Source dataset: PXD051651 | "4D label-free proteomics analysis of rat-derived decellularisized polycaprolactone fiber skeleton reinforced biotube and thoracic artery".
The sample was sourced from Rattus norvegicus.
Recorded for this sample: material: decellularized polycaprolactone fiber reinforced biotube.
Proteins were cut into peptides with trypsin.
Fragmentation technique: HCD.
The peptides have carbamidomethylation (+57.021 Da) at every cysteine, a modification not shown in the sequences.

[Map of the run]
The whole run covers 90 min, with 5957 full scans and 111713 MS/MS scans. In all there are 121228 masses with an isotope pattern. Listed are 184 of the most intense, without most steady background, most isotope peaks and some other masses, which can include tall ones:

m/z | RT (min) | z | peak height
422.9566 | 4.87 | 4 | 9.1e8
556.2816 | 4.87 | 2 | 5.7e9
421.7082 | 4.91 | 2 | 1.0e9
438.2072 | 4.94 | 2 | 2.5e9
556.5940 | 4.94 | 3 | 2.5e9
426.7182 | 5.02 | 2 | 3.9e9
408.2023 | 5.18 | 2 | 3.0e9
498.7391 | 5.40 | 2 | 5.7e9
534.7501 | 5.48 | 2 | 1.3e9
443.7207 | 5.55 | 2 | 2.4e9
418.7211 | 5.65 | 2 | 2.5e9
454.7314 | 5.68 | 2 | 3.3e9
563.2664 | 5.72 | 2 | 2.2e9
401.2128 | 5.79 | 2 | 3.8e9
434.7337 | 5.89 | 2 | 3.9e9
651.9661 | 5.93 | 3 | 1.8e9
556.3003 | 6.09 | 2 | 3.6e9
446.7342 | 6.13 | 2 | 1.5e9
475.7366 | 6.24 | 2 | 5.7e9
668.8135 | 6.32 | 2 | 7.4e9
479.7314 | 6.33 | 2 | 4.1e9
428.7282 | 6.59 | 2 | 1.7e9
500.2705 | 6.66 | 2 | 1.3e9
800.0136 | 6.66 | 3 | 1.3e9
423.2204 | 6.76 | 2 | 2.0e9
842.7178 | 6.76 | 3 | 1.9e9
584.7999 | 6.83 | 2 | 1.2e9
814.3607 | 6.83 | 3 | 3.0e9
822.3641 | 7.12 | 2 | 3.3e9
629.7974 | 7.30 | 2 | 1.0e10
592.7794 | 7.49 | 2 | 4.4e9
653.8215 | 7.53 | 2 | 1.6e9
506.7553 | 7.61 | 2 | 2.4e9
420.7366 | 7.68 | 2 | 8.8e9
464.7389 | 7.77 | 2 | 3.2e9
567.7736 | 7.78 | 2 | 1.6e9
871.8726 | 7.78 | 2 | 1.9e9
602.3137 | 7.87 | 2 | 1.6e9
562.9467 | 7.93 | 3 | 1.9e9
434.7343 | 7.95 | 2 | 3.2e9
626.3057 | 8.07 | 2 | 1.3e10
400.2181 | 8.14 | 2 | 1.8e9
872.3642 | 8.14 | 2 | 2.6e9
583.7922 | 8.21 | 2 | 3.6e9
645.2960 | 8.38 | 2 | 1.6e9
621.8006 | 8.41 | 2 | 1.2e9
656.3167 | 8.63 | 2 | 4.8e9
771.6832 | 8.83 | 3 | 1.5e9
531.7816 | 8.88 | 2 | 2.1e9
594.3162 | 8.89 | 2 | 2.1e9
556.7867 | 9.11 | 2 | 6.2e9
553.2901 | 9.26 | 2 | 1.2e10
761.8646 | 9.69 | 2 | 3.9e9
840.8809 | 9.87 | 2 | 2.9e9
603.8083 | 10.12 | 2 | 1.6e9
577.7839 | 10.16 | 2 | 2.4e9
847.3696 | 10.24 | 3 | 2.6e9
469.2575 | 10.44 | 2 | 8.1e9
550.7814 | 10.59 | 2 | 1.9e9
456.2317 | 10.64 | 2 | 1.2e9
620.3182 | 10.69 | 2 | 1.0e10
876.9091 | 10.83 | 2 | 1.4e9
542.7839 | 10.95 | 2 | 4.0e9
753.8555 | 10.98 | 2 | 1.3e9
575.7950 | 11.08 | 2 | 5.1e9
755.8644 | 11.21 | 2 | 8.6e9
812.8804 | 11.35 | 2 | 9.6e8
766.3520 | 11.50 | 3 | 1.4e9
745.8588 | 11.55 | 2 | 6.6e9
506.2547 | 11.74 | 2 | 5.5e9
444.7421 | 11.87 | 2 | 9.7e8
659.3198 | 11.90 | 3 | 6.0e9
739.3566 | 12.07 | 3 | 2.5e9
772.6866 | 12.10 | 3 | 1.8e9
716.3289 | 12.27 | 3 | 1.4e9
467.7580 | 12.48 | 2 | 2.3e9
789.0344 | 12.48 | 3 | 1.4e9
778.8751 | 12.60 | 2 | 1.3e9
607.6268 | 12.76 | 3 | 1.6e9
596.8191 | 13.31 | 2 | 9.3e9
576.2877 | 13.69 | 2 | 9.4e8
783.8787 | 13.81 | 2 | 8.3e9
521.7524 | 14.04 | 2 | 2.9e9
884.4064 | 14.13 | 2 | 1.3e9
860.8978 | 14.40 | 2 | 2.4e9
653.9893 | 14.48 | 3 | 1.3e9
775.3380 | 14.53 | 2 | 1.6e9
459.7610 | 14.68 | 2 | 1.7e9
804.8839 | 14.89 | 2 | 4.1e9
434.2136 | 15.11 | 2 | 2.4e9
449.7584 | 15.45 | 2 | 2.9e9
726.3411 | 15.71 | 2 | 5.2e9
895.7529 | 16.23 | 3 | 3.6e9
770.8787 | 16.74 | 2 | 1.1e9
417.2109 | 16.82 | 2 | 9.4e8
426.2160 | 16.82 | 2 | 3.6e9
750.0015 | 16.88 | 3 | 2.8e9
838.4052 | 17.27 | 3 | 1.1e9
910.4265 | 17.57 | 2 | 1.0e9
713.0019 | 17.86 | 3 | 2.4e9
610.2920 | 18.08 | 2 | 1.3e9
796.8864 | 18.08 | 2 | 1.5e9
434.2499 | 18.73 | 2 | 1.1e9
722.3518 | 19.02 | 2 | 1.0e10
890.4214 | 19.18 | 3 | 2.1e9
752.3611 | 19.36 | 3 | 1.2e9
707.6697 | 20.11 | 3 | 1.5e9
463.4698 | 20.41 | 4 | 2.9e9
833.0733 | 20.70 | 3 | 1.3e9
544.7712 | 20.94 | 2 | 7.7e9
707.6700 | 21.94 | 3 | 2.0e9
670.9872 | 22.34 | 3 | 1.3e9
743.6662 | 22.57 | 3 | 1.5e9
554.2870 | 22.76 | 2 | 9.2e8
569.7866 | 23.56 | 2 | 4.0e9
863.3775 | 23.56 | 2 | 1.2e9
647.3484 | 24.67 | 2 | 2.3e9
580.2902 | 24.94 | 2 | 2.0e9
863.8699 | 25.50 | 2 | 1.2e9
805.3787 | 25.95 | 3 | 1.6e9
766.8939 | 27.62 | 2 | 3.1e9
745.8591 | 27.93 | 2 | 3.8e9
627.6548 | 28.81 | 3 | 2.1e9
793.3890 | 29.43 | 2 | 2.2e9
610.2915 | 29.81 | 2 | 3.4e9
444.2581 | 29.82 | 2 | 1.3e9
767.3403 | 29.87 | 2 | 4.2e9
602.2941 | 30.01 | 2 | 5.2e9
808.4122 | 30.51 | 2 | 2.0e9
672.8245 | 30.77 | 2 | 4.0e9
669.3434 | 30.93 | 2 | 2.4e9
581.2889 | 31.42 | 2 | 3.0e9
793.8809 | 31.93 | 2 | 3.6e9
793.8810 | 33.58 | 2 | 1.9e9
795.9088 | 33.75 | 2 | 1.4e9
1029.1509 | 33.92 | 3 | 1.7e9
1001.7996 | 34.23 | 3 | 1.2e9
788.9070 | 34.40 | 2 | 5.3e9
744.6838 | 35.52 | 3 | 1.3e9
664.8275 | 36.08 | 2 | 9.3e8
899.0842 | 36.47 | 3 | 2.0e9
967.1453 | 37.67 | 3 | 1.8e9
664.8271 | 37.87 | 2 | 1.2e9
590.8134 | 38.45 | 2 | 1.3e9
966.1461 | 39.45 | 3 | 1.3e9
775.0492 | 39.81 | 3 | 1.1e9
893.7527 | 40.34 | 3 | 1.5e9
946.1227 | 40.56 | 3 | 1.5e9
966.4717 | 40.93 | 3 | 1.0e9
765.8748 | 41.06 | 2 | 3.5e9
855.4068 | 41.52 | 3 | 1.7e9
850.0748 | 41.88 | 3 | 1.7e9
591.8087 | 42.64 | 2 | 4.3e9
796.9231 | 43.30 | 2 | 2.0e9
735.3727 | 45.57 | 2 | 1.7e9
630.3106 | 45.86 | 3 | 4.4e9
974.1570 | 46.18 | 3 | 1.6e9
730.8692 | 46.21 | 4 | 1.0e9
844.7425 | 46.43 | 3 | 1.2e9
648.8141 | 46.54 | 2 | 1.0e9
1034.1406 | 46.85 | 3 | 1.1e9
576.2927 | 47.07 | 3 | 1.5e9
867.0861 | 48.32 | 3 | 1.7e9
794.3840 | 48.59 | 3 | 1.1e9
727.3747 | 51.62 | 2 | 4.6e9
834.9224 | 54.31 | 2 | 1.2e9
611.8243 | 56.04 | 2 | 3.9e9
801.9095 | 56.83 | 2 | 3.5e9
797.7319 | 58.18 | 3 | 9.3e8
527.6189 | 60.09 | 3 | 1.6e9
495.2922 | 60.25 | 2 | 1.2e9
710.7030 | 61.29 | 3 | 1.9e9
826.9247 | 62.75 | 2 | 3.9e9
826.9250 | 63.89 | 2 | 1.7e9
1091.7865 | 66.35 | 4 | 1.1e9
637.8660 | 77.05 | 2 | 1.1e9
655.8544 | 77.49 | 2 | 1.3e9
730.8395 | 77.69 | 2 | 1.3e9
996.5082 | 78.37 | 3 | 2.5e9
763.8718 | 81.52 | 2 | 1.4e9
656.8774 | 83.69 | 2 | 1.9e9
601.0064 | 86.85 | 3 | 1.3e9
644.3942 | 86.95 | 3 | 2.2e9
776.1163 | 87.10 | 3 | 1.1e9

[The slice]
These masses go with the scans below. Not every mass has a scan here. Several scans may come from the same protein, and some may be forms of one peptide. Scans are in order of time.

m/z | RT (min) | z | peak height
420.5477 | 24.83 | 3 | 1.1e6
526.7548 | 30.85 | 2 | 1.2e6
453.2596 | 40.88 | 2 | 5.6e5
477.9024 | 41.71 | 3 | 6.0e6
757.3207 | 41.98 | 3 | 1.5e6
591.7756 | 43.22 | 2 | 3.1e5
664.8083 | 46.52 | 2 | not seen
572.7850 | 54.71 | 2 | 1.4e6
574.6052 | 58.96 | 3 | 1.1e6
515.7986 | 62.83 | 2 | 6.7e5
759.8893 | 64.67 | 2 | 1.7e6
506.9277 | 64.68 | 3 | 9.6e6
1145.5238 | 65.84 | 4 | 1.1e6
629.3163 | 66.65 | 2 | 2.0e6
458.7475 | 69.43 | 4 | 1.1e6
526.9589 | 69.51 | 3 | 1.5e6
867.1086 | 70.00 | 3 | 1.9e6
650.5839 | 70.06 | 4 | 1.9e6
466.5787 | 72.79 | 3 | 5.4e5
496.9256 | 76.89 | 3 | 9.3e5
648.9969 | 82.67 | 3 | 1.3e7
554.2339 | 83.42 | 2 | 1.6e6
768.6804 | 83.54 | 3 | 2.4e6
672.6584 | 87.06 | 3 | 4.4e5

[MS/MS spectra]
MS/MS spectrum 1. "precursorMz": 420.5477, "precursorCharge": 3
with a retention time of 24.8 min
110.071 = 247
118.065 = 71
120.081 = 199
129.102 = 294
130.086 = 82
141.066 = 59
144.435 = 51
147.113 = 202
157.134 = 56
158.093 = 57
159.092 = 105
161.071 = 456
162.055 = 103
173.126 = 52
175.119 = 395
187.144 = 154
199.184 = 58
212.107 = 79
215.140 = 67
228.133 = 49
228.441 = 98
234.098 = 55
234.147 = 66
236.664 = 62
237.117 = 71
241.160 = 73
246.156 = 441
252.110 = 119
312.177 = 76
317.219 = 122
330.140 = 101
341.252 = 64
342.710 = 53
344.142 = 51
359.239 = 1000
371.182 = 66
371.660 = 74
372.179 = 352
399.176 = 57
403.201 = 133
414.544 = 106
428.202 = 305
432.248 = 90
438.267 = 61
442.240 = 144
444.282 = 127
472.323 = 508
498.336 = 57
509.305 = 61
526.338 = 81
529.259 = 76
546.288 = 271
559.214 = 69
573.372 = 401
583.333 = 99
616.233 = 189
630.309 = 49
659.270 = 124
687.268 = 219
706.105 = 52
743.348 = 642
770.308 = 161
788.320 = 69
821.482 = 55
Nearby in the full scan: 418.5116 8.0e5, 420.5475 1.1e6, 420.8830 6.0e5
Leading candidate: GGHFCGATLIAR, probability 99%
Fragment assignments: 110.071 = H immonium | 120.081 = F immonium | 158.093 = y1-NH3 | 175.119 = y1 | 187.144 = TL-CO internal | 215.140 = TL internal | 234.098 = b3-H2O | 236.664 = y4^2+ | 246.156 = y2 | 252.110 = b3 | 342.710 = y7-NH3^2+ | 344.142 = b7^2+ | 359.239 = y3 | 371.182 = a4 | 399.176 = b4 | 414.544 = prec-H2O^3+ | 472.323 = y4 | 559.214 = b5 | 573.372 = y5 | 616.233 = b6 | 659.270 = a7 | 687.268 = b7 | 770.308 = b8-H2O | 788.320 = b8

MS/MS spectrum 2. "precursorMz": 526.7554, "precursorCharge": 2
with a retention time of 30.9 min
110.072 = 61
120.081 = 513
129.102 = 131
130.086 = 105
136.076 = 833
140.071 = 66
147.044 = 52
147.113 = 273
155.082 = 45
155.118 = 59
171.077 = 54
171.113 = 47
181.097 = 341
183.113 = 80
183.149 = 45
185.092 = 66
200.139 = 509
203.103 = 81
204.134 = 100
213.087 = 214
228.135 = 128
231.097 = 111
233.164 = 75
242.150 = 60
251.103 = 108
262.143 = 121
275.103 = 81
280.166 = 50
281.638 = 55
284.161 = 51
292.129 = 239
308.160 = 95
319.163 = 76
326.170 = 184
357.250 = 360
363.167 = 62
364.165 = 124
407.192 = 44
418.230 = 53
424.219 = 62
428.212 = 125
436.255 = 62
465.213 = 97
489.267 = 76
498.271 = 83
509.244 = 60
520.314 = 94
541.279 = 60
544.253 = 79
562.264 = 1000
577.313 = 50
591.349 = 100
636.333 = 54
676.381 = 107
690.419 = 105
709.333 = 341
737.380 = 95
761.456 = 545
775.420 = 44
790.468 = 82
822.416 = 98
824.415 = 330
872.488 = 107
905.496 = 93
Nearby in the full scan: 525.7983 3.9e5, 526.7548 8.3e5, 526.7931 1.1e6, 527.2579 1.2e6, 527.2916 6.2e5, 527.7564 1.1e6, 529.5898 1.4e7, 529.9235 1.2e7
Leading candidate: ETLFPTCGK, probability 99%
Fragment assignments: 120.081 = F immonium | 129.102 = y1-H2O | 130.086 = y1-NH3 | 147.113 = y1 | 203.103 = a2 | 204.134 = y2 | 213.087 = b2-H2O | 231.097 = b2 | 281.638 = y5^2+ | 326.170 = b3-H2O | 364.165 = y3 | 465.213 = y4 | 544.253 = y5-H2O | 562.264 = y5 | 709.333 = y6 | 822.416 = y7
Another precursor seems to contribute: YQAVAYPIK, charge 2, m/z 526.79; its peaks: 292.129 = b2 | 357.250 = y3 | 363.167 = b3 | 520.314 = y4 | 591.349 = y5 | 690.419 = y6 | 761.456 = y7

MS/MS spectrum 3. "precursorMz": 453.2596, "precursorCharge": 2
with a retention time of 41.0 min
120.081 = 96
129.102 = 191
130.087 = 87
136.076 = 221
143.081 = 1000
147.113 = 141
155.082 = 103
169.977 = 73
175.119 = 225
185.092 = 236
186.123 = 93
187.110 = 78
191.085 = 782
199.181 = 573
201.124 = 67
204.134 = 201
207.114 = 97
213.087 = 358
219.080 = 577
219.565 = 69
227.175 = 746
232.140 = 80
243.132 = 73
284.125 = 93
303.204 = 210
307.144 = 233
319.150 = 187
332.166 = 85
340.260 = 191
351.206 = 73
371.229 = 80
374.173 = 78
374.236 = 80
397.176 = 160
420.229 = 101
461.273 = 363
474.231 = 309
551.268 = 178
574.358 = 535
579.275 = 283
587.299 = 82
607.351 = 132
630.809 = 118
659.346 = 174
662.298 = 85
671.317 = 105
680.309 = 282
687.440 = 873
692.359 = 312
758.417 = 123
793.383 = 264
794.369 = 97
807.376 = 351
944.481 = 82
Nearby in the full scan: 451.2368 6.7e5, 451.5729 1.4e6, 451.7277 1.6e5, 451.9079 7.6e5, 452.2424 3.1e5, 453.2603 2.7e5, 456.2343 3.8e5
Leading candidate: SMLLSAVGK, probability 99%
Fragment assignments: 129.102 = y1-H2O | 130.087 = y1-NH3 | 147.113 = y1 | 186.123 = y2-H2O | 187.110 = y2-NH3 | 191.085 = a2 | 204.134 = y2 | 219.080 = b2 | 303.204 = y3 | 332.166 = b3 | 371.229 = LSAV internal | 374.236 = y4 | 461.273 = y5 | 574.358 = y6 | 687.440 = y7

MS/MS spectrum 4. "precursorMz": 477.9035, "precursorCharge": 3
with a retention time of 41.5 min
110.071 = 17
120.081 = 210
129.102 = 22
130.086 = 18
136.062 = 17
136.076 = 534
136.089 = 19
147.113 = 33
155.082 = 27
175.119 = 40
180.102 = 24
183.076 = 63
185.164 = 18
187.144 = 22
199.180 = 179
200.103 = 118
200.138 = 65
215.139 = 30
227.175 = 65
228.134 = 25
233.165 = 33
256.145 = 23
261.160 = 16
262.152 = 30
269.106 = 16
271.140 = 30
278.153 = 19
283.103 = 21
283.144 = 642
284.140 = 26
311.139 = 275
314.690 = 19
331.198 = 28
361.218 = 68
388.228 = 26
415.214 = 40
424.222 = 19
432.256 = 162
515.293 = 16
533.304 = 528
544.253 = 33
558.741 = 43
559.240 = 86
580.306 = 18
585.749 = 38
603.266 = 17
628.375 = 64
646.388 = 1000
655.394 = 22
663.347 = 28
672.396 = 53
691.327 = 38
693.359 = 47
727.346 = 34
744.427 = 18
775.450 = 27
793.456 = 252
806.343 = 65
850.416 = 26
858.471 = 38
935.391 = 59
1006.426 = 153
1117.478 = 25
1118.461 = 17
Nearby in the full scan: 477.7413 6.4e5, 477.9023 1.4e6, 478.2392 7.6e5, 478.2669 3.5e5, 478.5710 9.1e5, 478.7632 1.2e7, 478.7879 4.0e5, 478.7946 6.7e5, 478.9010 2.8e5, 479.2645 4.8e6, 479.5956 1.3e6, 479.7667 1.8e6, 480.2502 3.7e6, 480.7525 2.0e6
Leading candidate: LLAQAEDFEHMK, probability 99%
Fragment assignments: 110.071 = H immonium | 120.081 = F immonium | 129.102 = y1-H2O | 130.086 = y1-NH3 | 147.113 = y1 | 199.180 = a2 | 227.175 = b2 | 278.153 = y2 | 415.214 = y3 | 544.253 = y4 | 558.741 = y9-H2O^2+ | 559.240 = y9-NH3^2+ | 603.266 = y10^2+ | 691.327 = y5 | 806.343 = y6 | 935.391 = y7 | 1006.426 = y8 | 1117.478 = y9-NH3

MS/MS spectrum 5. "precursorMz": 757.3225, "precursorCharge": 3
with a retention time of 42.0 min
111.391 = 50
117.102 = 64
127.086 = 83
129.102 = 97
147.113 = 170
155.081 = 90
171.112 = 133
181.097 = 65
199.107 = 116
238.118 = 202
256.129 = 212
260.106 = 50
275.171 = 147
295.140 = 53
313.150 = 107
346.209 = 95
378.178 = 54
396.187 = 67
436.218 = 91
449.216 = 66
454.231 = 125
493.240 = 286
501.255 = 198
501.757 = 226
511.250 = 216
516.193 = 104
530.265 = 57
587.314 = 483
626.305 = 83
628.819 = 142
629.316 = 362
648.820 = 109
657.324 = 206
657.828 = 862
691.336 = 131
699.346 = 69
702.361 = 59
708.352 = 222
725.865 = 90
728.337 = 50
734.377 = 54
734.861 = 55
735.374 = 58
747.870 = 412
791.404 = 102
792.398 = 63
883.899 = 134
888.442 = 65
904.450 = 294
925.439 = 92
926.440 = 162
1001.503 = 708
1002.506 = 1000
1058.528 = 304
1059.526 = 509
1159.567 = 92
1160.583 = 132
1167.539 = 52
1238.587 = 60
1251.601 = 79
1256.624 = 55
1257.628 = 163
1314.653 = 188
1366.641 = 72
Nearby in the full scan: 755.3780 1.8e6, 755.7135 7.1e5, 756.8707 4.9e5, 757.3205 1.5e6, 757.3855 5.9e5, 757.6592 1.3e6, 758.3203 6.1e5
Leading candidate: VCDEPSSEDPHEWPEDITK, probability 90%
Fragment assignments: 129.102 = y1-H2O | 147.113 = y1 | 260.106 = b2 | 436.218 = y7-NH3^2+ | 626.305 = y10^2+ | 702.361 = y6 | 883.899 = y15^2+ | 888.442 = y7 | 1251.601 = y10 | 1366.641 = y11

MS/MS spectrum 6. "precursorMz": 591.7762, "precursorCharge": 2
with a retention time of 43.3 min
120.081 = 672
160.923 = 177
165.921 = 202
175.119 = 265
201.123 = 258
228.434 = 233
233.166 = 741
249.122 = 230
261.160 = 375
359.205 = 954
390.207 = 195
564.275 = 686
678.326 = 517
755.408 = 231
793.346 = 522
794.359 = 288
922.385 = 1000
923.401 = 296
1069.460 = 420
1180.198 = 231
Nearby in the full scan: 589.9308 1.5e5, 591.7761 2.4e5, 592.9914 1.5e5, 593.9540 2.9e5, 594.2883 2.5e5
Leading candidate: IFEN(deam)GFDPSR, probability 99%
Fragment assignments: 120.081 = F immonium | 175.119 = y1 | 233.166 = a2 | 261.160 = b2 | 359.205 = y3 | 390.207 = b3 | 678.326 = y6 | 793.346 = y7 | 922.385 = y8 | 1069.460 = y9

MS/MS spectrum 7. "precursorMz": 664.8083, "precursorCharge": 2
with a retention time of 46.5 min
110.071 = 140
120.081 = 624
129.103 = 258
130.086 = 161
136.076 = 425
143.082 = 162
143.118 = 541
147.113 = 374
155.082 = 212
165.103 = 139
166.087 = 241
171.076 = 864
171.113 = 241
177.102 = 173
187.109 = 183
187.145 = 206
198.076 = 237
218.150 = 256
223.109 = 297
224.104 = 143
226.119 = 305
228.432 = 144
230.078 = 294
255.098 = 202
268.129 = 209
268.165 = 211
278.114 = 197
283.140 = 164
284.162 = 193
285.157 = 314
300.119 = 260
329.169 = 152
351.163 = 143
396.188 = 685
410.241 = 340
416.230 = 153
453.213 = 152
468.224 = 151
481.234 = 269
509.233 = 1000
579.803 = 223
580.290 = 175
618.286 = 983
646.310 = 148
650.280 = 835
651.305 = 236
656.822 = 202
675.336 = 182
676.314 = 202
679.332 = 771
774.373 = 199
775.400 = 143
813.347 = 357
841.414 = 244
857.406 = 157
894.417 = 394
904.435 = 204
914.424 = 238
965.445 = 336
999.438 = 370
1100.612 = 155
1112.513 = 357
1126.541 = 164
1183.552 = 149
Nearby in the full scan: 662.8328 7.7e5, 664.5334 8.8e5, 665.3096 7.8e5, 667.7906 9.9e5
Leading candidate: no confident match

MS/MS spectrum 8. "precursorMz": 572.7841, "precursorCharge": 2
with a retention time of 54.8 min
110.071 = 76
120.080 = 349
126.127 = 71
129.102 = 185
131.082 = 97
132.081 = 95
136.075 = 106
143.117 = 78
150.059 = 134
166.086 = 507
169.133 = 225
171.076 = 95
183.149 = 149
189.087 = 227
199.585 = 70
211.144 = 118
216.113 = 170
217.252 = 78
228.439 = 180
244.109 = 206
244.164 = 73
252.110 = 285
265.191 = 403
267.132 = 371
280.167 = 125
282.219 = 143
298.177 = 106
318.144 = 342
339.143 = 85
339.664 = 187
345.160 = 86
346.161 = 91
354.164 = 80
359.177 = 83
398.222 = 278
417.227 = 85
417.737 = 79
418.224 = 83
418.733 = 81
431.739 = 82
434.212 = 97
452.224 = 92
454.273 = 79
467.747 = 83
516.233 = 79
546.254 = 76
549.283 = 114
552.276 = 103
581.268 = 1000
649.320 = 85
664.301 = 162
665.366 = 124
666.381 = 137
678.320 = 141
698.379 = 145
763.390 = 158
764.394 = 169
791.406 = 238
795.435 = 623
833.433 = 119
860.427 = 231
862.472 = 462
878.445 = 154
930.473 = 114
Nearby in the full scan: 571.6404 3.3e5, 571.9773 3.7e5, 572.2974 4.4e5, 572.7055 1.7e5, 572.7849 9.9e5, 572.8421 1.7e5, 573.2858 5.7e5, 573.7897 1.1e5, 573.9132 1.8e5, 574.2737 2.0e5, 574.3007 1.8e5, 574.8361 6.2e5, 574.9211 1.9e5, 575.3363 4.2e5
Leading candidate: NHSLEPLSTF, probability 99%
Fragment assignments: 110.071 = H immonium | 120.080 = F immonium | 166.086 = y1 | 252.110 = b2 | 267.132 = y2 | 280.167 = PLS-H2O internal | 298.177 = PLS internal | 339.143 = b3 | 339.664 = b6^2+ | 354.164 = y3 | 434.212 = b4-H2O | 452.224 = b4 | 581.268 = b5 | 678.320 = b6 | 791.406 = b7 | 860.427 = b8-H2O | 878.445 = b8

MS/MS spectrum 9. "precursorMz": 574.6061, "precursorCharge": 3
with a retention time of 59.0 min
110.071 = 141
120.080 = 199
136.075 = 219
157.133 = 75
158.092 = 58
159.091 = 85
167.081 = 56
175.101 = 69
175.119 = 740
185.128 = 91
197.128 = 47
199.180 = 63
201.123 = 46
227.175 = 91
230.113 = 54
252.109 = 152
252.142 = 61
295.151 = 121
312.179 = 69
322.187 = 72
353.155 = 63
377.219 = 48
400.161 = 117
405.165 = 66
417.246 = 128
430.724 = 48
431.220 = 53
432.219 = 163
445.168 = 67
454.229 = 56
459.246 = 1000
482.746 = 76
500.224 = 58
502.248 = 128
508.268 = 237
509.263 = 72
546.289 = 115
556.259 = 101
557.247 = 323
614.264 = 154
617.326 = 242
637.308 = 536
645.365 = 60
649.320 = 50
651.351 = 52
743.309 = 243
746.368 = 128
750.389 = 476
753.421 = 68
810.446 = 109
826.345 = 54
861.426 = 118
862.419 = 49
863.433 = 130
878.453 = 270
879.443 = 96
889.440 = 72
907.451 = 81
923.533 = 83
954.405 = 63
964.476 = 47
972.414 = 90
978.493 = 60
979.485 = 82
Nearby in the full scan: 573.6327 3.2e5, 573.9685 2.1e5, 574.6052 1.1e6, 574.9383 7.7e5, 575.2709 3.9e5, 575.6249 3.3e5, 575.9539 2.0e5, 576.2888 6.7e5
Leading candidate: NHTFNETQIEWFR, probability 99%
Fragment assignments: 110.071 = H immonium | 120.080 = F immonium | 158.092 = y1-NH3 | 159.091 = W immonium | 175.119 = y1 | 230.113 = TQ internal | 252.109 = b2 | 322.187 = y2 | 353.155 = b3 | 430.724 = y6-H2O^2+ | 431.220 = y6-NH3^2+ | 500.224 = b4 | 508.268 = y3 | 614.264 = b5 | 637.308 = y4 | 743.309 = b6 | 750.389 = y5 | 826.345 = b7-H2O | 861.426 = y6-NH3 | 878.453 = y6 | 954.405 = b8-H2O | 972.414 = b8

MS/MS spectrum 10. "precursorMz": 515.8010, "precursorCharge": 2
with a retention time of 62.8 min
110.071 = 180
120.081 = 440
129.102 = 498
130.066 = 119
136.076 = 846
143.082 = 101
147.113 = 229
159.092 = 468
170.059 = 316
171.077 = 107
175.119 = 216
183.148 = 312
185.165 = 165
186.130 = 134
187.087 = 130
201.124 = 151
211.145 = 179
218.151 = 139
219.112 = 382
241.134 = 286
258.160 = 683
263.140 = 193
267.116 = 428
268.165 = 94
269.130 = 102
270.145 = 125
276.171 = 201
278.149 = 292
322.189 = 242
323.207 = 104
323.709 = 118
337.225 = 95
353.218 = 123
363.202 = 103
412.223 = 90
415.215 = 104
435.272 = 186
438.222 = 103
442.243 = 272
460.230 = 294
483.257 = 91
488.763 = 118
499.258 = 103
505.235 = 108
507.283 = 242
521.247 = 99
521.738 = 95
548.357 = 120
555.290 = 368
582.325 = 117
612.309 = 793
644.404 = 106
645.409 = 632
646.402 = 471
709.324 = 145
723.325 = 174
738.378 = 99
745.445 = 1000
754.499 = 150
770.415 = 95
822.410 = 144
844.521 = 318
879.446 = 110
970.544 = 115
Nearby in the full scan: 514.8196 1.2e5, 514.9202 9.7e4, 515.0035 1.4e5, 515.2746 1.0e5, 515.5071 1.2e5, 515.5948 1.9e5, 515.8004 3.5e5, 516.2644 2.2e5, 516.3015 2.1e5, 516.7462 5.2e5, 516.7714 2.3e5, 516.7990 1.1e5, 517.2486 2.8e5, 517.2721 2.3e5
Leading candidate: WVTALELAK, probability 98%
Fragment assignments: 129.102 = y1-H2O | 147.113 = y1 | 159.092 = W immonium | 201.124 = y2-NH3 | 218.151 = y2 | 258.160 = a2 | 507.283 = prec-NH3^2+ | 644.404 = y6 | 745.445 = y7 | 844.521 = y8

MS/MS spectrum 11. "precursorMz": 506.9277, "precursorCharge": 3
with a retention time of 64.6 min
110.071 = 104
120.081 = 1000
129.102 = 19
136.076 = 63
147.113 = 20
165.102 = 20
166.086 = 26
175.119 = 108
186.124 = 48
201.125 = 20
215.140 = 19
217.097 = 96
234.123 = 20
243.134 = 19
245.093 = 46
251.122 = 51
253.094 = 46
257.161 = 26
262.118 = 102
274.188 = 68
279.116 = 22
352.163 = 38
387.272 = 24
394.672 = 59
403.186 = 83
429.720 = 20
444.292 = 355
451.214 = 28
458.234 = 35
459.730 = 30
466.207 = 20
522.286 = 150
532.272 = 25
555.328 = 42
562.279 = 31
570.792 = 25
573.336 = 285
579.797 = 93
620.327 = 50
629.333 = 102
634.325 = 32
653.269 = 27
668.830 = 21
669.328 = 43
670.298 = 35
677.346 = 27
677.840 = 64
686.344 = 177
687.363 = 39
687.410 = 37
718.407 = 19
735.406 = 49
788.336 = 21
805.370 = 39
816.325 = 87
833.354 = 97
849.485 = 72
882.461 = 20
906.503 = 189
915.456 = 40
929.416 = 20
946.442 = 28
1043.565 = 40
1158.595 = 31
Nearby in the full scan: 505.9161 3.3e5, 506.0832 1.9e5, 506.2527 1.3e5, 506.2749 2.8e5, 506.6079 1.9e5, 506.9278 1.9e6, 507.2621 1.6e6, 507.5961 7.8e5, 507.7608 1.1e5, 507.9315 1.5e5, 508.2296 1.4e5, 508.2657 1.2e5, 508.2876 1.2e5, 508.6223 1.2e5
Leading candidate: FNVDHGYLEGLVR, probability 99%
Fragment assignments: 110.071 = H immonium | 120.081 = F immonium | 136.076 = Y immonium | 175.119 = y1 | 215.140 = LE-CO internal | 234.123 = a2 | 243.134 = LE internal | 245.093 = b2-NH3 | 253.094 = DH internal | 257.161 = y2-NH3 | 262.118 = b2 | 274.188 = y2 | 352.163 = VDH internal | 387.272 = y3 | 444.292 = y4 | 466.207 = NVDH internal | 522.286 = y9^2+ | 555.328 = y5-H2O | 570.792 = y10-H2O^2+ | 573.336 = y5 | 579.797 = y10^2+ | 620.327 = y11-H2O^2+ | 629.333 = y11^2+ | 653.269 = b6-NH3 | 670.298 = b6 | 677.346 = y12-H2O^2+ | 677.840 = y12-NH3^2+ | 816.325 = b7-NH3 | 833.354 = b7 | 849.485 = y7 | 906.503 = y8 | 929.416 = b8-NH3 | 946.442 = b8 | 1043.565 = y9 | 1158.595 = y10

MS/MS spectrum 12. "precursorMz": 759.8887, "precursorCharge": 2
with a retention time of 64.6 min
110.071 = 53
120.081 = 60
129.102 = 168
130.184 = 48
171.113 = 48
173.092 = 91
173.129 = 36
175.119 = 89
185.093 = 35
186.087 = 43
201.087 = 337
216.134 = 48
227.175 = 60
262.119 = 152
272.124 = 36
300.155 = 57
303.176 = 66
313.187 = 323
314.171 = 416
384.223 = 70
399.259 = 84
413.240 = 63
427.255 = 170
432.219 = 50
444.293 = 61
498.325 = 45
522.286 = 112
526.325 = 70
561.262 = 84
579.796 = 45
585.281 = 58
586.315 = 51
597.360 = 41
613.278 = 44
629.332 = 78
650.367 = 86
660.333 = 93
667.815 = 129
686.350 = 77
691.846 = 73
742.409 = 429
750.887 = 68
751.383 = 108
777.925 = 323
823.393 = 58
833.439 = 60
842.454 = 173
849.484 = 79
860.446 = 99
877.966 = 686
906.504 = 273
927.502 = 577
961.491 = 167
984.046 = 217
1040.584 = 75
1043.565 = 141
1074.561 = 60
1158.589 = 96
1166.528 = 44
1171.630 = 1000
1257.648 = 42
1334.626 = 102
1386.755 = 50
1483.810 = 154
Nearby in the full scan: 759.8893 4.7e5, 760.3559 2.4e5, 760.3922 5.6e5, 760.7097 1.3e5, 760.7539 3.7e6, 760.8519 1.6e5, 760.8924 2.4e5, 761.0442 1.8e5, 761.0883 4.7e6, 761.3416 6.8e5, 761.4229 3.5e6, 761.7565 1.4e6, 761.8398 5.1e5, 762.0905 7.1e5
Same neutral mass as scan 11, in a different charge state and at about the same time. Recurring here: scan 11's y4, y7, y8, y9, y9^2+, y10, y10^2+ and y11^2+.
Leading candidate: FNVDHGYLEGLVR, probability 99%
Fragment assignments: 110.071 = H immonium | 120.081 = F immonium | 175.119 = y1 | 262.119 = b2 | 444.293 = y4 | 522.286 = y9^2+ | 579.796 = y10^2+ | 585.281 = a5 | 613.278 = b5 | 629.332 = y11^2+ | 686.350 = y12^2+ | 750.887 = prec-H2O^2+ | 751.383 = prec-NH3^2+ | 849.484 = y7 | 906.504 = y8 | 1043.565 = y9 | 1158.589 = y10 | 1257.648 = y11

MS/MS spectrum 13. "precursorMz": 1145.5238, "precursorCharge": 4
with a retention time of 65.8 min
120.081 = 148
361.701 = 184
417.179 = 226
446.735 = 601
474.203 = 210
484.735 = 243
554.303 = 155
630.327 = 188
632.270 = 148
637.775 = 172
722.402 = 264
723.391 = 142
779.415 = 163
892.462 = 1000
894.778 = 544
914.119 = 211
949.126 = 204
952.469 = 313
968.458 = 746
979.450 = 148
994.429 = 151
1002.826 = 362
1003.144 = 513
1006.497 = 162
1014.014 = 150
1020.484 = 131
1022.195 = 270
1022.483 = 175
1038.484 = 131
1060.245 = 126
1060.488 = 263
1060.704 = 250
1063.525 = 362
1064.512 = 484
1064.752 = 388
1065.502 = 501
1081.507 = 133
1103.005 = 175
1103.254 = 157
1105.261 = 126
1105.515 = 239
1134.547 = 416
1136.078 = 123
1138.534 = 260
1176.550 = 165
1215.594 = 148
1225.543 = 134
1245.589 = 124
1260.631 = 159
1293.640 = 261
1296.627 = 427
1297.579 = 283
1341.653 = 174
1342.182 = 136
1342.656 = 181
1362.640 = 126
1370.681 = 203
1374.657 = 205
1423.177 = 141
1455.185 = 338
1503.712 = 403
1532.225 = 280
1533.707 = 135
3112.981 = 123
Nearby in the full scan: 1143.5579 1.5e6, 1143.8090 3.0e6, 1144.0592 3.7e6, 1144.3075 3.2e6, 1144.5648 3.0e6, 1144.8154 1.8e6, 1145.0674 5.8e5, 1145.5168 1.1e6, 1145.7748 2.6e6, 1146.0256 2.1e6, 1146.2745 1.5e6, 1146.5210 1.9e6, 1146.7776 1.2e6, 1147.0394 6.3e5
Leading candidate: no reliable match

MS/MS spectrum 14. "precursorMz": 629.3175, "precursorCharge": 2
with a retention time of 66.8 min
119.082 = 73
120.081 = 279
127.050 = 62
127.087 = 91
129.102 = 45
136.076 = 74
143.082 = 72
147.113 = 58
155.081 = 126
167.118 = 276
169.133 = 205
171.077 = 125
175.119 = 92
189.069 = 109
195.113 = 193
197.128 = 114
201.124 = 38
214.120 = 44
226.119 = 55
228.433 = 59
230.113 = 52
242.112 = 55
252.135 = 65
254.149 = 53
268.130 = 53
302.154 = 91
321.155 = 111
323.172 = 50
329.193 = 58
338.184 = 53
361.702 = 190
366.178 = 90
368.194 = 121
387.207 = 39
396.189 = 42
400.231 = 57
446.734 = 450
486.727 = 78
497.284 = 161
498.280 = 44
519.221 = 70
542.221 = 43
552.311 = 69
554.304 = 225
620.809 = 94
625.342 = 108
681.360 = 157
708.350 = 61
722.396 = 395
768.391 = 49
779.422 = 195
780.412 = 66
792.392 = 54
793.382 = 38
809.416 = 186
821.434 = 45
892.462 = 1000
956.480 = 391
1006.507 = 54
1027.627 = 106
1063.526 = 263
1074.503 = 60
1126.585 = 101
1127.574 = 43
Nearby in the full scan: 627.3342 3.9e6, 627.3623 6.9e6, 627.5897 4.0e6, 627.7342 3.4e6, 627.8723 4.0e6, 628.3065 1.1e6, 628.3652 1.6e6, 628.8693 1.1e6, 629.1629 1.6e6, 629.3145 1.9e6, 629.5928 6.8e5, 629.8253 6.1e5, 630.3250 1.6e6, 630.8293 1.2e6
Leading candidate: MGIFQETLYR, probability 99%
Fragment assignments: 120.081 = F immonium | 136.076 = Y immonium | 175.119 = y1 | 189.069 = b2 | 302.154 = b3 | 321.155 = y2-NH3 | 338.184 = y2 | 552.311 = y4 | 620.809 = prec-NH3^2+ | 681.360 = y5 | 792.392 = y6-NH3 | 809.416 = y6 | 956.480 = y7 | 1126.585 = y9

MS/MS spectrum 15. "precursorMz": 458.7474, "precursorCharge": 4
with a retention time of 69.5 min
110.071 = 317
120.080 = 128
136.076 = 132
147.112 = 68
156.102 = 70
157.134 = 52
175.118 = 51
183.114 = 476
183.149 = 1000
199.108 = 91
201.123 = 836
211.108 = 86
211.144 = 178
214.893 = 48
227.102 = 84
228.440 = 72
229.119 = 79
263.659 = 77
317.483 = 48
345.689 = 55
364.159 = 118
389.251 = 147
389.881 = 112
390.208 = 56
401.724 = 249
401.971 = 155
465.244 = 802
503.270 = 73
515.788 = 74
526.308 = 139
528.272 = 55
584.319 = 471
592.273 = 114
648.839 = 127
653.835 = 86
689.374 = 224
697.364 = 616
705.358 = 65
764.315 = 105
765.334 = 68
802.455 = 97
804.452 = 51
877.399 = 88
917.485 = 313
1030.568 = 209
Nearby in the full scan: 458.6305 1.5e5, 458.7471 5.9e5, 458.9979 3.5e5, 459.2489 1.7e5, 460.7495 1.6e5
Leading candidate: EVPIPEHIDIYHLTR, probability 99%
Fragment assignments: 110.071 = H immonium | 136.076 = Y immonium | 175.118 = y1 | 183.149 = PI-CO internal | 199.108 = PE-CO internal | 201.123 = a2 | 211.108 = b2-H2O | 211.144 = PI internal | 227.102 = PE internal | 229.119 = b2 | 263.659 = y4^2+ | 364.159 = PEH internal | 389.251 = y3 | 389.881 = y9^3+ | 465.244 = y11^3+ | 515.788 = y8^2+ | 526.308 = y4 | 584.319 = y9^2+ | 592.273 = PEHID internal | 648.839 = y10^2+ | 653.835 = b11^2+ | 689.374 = y5 | 697.364 = y11^2+ | 705.358 = PEHIDI internal | 802.455 = y6 | 917.485 = y7 | 1030.568 = y8

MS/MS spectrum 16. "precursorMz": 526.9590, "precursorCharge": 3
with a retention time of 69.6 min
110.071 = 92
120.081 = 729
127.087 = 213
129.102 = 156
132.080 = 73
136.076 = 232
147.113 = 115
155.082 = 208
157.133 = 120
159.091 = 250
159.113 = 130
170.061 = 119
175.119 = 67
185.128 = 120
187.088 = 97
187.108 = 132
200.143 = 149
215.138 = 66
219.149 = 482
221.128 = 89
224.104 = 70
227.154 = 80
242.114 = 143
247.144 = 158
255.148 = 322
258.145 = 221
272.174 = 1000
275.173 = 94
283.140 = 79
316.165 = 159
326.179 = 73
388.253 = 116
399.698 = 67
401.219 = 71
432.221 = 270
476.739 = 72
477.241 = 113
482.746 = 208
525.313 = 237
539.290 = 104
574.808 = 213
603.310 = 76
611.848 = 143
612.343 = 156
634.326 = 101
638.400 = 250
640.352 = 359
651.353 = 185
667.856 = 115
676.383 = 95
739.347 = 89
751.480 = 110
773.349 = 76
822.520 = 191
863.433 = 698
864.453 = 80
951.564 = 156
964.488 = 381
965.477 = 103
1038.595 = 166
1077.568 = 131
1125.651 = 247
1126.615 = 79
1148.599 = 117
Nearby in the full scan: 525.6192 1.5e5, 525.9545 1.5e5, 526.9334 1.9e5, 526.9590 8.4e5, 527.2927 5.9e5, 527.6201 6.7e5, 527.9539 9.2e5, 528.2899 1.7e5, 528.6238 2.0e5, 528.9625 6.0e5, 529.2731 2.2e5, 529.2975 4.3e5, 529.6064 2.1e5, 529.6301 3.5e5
Leading candidate: WIGPSSEALIHLGAK, probability 99%
Fragment assignments: 110.071 = H immonium | 129.102 = y1-H2O | 147.113 = y1 | 159.091 = W immonium | 224.104 = GPS-H2O internal | 242.114 = GPS internal | 258.145 = y3-NH3 | 272.174 = a2 | 275.173 = y3 | 388.253 = y4 | 525.313 = y5 | 611.848 = y12^2+ | 638.400 = y6 | 640.352 = y13^2+ | 739.347 = b7-H2O | 751.480 = y7 | 822.520 = y8 | 951.564 = y9 | 1038.595 = y10

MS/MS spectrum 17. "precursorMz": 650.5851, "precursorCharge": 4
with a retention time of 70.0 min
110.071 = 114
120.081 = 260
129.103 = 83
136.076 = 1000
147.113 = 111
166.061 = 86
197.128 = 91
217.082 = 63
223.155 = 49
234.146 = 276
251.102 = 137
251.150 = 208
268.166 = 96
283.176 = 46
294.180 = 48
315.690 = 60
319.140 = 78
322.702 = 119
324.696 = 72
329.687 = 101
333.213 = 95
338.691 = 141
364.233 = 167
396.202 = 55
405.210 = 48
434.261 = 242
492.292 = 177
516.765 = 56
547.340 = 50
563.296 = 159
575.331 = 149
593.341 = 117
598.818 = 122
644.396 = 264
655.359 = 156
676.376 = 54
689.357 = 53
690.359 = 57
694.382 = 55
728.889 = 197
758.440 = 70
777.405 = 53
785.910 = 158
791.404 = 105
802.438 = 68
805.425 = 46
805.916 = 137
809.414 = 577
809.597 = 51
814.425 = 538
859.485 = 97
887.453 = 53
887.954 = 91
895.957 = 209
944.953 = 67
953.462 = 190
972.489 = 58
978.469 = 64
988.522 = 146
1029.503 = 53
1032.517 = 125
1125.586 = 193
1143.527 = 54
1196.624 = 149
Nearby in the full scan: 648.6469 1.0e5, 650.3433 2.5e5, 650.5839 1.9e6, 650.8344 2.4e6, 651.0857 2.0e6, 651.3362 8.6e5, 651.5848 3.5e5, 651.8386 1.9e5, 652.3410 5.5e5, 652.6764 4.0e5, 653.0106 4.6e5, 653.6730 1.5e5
Leading candidate: IHLQTTDYGNFLAHETNPLTVSK, probability 99%
Fragment assignments: 110.071 = H immonium | 120.081 = F immonium | 129.103 = y1-H2O | 136.076 = Y immonium | 147.113 = y1 | 217.082 = TD internal | 223.155 = a2 | 234.146 = y2 | 251.150 = b2 | 319.140 = GNF internal | 322.702 = y6^2+ | 333.213 = y3 | 338.691 = b6-H2O^2+ | 364.233 = b3 | 396.202 = b7-H2O^2+ | 405.210 = b7^2+ | 434.261 = y4 | 492.292 = b4 | 547.340 = y5 | 563.296 = y10^2+ | 575.331 = b5-H2O | 593.341 = b5 | 598.818 = y11^2+ | 644.396 = y6 | 655.359 = y12^2+ | 676.376 = b6-H2O | 694.382 = b6 | 728.889 = y13^2+ | 758.440 = y7 | 777.405 = y14-NH3^2+ | 785.910 = y14^2+ | 791.404 = b7-H2O | 805.425 = y15-H2O^2+ | 805.916 = y15-NH3^2+ | 809.414 = b7 | 814.425 = y15^2+ | 859.485 = y8 | 887.453 = y16-NH3^2+ | 887.954 = y16-NH3^2+ 13C | 895.957 = y16^2+ | 944.953 = y17-NH3^2+ | 953.462 = y17^2+ | 972.489 = b8 | 978.469 = b17^2+ | 988.522 = y9 | 1029.503 = b9 | 1125.586 = y10 | 1143.527 = b10 | 1196.624 = y11

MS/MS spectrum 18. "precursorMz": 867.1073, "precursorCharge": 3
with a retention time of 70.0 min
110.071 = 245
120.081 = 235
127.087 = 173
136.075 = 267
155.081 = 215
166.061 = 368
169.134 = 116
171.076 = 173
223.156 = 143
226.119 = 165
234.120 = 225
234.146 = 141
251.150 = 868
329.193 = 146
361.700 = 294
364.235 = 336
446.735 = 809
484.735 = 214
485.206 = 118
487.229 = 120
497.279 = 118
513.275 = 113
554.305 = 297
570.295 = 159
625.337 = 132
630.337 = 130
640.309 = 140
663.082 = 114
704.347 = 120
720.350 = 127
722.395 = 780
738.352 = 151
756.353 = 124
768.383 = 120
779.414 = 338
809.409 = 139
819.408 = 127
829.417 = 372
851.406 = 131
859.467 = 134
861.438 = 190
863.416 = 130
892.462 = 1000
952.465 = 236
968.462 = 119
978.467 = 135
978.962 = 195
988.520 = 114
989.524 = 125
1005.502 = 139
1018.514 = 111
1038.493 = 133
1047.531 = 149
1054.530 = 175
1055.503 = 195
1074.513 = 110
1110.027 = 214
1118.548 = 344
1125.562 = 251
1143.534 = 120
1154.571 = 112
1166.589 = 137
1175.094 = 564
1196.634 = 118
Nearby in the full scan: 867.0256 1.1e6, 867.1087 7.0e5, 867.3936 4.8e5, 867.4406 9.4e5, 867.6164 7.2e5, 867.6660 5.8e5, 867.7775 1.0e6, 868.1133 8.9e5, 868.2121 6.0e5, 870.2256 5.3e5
The same neutral mass as scan 17, in a different charge state and at about the same time. The peaks in common include scan 17's b2, b3, b7, b10, b17^2+, y2, y9 and y11.
Leading candidate: IHLQTTDYGNFLAHETNPLTVSK, probability 90%
Fragment assignments: 110.071 = H immonium | 120.081 = F immonium | 136.075 = Y immonium | 223.156 = a2 | 234.146 = y2 | 251.150 = b2 | 364.235 = b3 | 809.409 = b7 | 829.417 = y22^3+ | 861.438 = prec-NH3^3+ | 978.467 = b17^2+ | 978.962 = b17^2+ 13C | 988.520 = y9 | 989.524 = y9 13C | 1054.530 = y19^2+ | 1074.513 = b19-H2O^2+ | 1110.027 = y20-NH3^2+ | 1118.548 = y20^2+ | 1125.562 = b20-NH3^2+ | 1143.534 = b10 | 1166.589 = y21-NH3^2+ | 1175.094 = y21^2+ | 1196.634 = y11

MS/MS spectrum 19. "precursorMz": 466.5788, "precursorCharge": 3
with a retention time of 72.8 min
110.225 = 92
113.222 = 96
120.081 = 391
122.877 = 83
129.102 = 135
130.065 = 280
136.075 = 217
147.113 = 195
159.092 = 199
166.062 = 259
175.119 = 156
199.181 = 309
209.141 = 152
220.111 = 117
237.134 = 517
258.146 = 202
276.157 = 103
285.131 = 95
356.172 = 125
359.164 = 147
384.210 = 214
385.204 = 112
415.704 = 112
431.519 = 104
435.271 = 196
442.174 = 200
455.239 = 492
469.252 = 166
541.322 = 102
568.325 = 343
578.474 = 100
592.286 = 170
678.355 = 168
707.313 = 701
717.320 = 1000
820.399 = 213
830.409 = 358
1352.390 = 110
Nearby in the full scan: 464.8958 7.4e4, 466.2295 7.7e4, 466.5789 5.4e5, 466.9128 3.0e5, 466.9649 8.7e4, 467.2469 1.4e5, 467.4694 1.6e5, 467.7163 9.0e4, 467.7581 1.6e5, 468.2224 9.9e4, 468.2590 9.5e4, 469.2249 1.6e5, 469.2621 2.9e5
Leading candidate: VHFALLGT(-h2o)WDEK, probability 55%; or VHFALLGTWD(-h2o)EK, probability 30%
Fragment assignments under the best match: 120.081 = F immonium | 129.102 = y1-H2O | 130.065 = y2-NH3^2+ | 147.113 = y1 | 159.092 = W immonium | 209.141 = a2 | 237.134 = b2 | 258.146 = y2-H2O | 276.157 = y2 | 356.172 = HFA internal | 359.164 = y6^2+ | 384.210 = b3 | 415.704 = y7^2+ | 442.174 = GT(-h2o)WD internal | 455.239 = b4 | 469.252 = HFAL internal | 568.325 = b5 | 717.320 = y6 | 830.409 = y7

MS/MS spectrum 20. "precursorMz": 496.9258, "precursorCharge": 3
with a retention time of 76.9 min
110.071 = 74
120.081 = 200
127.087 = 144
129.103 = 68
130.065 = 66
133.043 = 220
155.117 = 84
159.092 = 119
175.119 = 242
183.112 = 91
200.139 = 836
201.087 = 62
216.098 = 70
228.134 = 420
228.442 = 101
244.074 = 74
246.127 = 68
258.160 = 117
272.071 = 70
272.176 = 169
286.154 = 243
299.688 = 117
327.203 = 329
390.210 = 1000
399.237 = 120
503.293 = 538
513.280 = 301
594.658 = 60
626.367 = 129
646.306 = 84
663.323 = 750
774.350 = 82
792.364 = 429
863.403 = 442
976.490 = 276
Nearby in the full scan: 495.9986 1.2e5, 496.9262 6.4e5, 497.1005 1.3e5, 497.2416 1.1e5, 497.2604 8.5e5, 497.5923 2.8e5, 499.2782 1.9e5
Leading candidate: NIVWIAECISQR, probability 99%
Fragment assignments: 133.043 = C(cam) immonium | 159.092 = W immonium | 175.119 = y1 | 200.139 = a2 | 201.087 = AE internal | 216.098 = SQ internal | 228.134 = b2 | 286.154 = y2-NH3 | 327.203 = b3 | 390.210 = y3 | 399.237 = IVW internal | 503.293 = y4 | 513.280 = b4 | 626.367 = b5 | 663.323 = y5 | 774.350 = y6-H2O | 792.364 = y6 | 863.403 = y7 | 976.490 = y8

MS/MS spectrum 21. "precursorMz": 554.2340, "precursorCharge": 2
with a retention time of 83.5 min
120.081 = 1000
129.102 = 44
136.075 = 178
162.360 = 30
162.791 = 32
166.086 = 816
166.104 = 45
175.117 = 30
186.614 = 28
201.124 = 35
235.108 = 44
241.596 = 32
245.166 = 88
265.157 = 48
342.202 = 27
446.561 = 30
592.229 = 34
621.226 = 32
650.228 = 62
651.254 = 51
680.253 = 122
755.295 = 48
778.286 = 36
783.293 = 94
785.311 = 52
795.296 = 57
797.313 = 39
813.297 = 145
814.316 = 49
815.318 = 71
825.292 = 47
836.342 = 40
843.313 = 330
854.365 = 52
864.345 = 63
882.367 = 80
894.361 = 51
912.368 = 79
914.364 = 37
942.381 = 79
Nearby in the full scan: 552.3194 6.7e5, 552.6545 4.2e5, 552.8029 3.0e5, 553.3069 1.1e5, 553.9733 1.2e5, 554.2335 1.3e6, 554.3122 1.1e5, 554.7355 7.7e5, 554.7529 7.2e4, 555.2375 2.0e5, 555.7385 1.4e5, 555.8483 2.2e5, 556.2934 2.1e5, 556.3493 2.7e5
Leading candidate: no peptide assigned

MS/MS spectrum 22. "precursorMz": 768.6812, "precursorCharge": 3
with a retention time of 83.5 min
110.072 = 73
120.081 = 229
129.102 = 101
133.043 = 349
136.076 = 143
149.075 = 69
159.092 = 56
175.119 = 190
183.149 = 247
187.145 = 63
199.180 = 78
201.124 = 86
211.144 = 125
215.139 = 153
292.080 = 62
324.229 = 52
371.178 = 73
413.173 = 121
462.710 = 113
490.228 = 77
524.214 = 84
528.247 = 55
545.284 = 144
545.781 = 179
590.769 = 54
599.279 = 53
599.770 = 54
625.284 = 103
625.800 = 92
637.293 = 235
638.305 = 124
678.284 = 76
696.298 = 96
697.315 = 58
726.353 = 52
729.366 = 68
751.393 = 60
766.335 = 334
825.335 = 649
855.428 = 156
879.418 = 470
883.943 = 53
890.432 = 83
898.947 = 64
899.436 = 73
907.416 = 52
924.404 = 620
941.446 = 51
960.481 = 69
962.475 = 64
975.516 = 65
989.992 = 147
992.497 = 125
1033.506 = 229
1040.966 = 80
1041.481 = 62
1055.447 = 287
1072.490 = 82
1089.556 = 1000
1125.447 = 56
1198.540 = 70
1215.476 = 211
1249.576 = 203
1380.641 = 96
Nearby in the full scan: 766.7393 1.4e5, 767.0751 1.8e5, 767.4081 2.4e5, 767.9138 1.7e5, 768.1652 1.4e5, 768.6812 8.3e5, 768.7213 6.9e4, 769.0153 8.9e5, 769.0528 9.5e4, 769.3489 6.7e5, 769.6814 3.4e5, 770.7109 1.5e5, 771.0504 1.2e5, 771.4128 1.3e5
Leading candidate: DHGDVTAEVMCPILEFEADR, probability 99%
Fragment assignments: 110.072 = H immonium | 120.081 = F immonium | 133.043 = C(cam) immonium | 175.119 = y1 | 183.149 = PI-CO internal | 201.124 = VT internal | 211.144 = PI internal | 292.080 = MC internal | 324.229 = PIL internal | 371.178 = CPI internal | 413.173 = b8^2+ | 462.710 = b9^2+ | 490.228 = y4 | 524.214 = b5 | 545.284 = y9^2+ | 545.781 = y9^2+ 13C | 637.293 = y5 | 678.284 = b7-H2O | 696.298 = b7 | 766.335 = y6 | 825.335 = b8 | 879.418 = y7 | 924.404 = b9 | 992.497 = y8 | 1055.447 = b10 | 1089.556 = y9 | 1215.476 = b11 | 1249.576 = y10 | 1380.641 = y11

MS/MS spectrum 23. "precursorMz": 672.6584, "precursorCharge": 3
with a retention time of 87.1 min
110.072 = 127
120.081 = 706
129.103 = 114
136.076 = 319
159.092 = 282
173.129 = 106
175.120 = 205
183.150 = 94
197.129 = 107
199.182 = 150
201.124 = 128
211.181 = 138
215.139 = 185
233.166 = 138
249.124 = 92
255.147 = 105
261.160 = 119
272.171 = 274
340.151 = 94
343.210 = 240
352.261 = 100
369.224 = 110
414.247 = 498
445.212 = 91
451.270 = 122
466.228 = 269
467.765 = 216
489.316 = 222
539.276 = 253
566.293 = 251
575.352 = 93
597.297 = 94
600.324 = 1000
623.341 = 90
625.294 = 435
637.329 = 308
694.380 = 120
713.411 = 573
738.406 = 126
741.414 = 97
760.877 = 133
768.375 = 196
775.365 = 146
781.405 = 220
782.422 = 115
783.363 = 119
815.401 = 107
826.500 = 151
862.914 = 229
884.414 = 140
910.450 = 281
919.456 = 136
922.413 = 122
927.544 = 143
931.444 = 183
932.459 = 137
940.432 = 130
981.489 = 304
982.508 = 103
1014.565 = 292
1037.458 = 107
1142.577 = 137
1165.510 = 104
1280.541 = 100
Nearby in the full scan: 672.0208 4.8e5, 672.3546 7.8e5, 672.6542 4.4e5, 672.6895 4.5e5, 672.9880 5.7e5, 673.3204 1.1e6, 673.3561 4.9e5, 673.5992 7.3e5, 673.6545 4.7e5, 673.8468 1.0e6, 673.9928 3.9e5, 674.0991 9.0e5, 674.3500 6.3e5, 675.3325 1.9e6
Leading candidate: FTEMEAVNIAESASELFK, probability 90%
Fragment assignments: 120.081 = F immonium | 129.103 = y1-H2O | 249.124 = b2 | 539.276 = y10-NH3^2+ | 623.341 = y5 | 694.380 = y6 | 781.405 = y7 | 884.414 = y16^2+ | 910.450 = y8 | 922.413 = b8 | 981.489 = y9

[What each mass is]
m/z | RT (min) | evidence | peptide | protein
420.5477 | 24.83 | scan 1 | GGHFCGATLIAR | Elane
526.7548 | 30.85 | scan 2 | ETLFPTCGK | Atp6v0d2
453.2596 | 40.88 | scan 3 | SMLLSAVGK | Abcf2
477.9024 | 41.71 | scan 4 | LLAQAEDFEHMK | Atp6v0d2
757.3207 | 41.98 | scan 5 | VCDEPSSEDPHEWPEDITK | Rhbdf1
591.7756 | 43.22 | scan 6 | IFEN(deam)GFDPSR | Elane
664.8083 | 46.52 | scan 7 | unassigned | -
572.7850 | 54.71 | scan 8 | NHSLEPLSTF | Atp6v0d2
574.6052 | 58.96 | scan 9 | NHTFNETQIEWFR | Aco2
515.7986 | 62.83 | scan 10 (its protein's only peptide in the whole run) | WVTALELAK | Osbp (rests on one peptide)
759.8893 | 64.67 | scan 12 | FNVDHGYLEGLVR | Atp6v0d2
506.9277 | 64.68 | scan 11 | FNVDHGYLEGLVR | Atp6v0d2
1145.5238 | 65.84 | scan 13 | unassigned | -
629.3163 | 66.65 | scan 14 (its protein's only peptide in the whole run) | MGIFQETLYR | Slc35b4 (rests on one peptide)
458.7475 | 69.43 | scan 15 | EVPIPEHIDIYHLTR | Abcf2
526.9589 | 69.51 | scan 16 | WIGPSSEALIHLGAK | Rhbdf1
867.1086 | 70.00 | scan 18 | IHLQTTDYGNFLAHETNPLTVSK | Atp6v0d2
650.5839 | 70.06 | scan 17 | IHLQTTDYGNFLAHETNPLTVSK | Atp6v0d2
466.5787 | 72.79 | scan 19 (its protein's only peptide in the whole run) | VHFALLGT(-h2o)WDEK (site uncertain) | Osbp (rests on one peptide)
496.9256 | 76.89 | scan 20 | NIVWIAECISQR | Atp6v0d2
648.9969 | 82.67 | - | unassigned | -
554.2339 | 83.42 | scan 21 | unassigned | -
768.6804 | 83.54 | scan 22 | DHGDVTAEVMCPILEFEADR | Atp6v0d2
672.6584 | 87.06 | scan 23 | FTEMEAVNIAESASELFK | Atp6v0d2

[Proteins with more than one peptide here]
- Scans 1 and 6: 2 peptides of Elastase, neutrophil expressed (Elane, D4A488). These scans cover residues 54-65 and 107-116 of its 271 residues.
- Scans 2, 4, 8, 11, 12, 17, 18, 20, 22 and 23: 8 peptides of V-type proton ATPase subunit d 2 (Atp6v0d2, Q5FVL0). These scans cover residues 9-21, 47-69, 87-96, 135-152, 199-218, 238-246, 254-265 and 327-338 of its 350 residues.
- Scans 3 and 15: 2 peptides of ATP binding cassette subfamily F member 2 (Abcf2, A0A096MIV5). These scans cover residues 129-137 and 139-153 of its 627 residues.
- Scans 5 and 16: 2 peptides of Inactive rhomboid protein 1 (Rhbdf1, Q499S9). These scans cover residues 461-475 and 555-573 of its 856 residues.
- Scans 10 and 19: 2 peptides of Oxysterol-binding protein (Osbp, D4A9D8). These scans cover residues 170-178 and 636-647 of its 805 residues.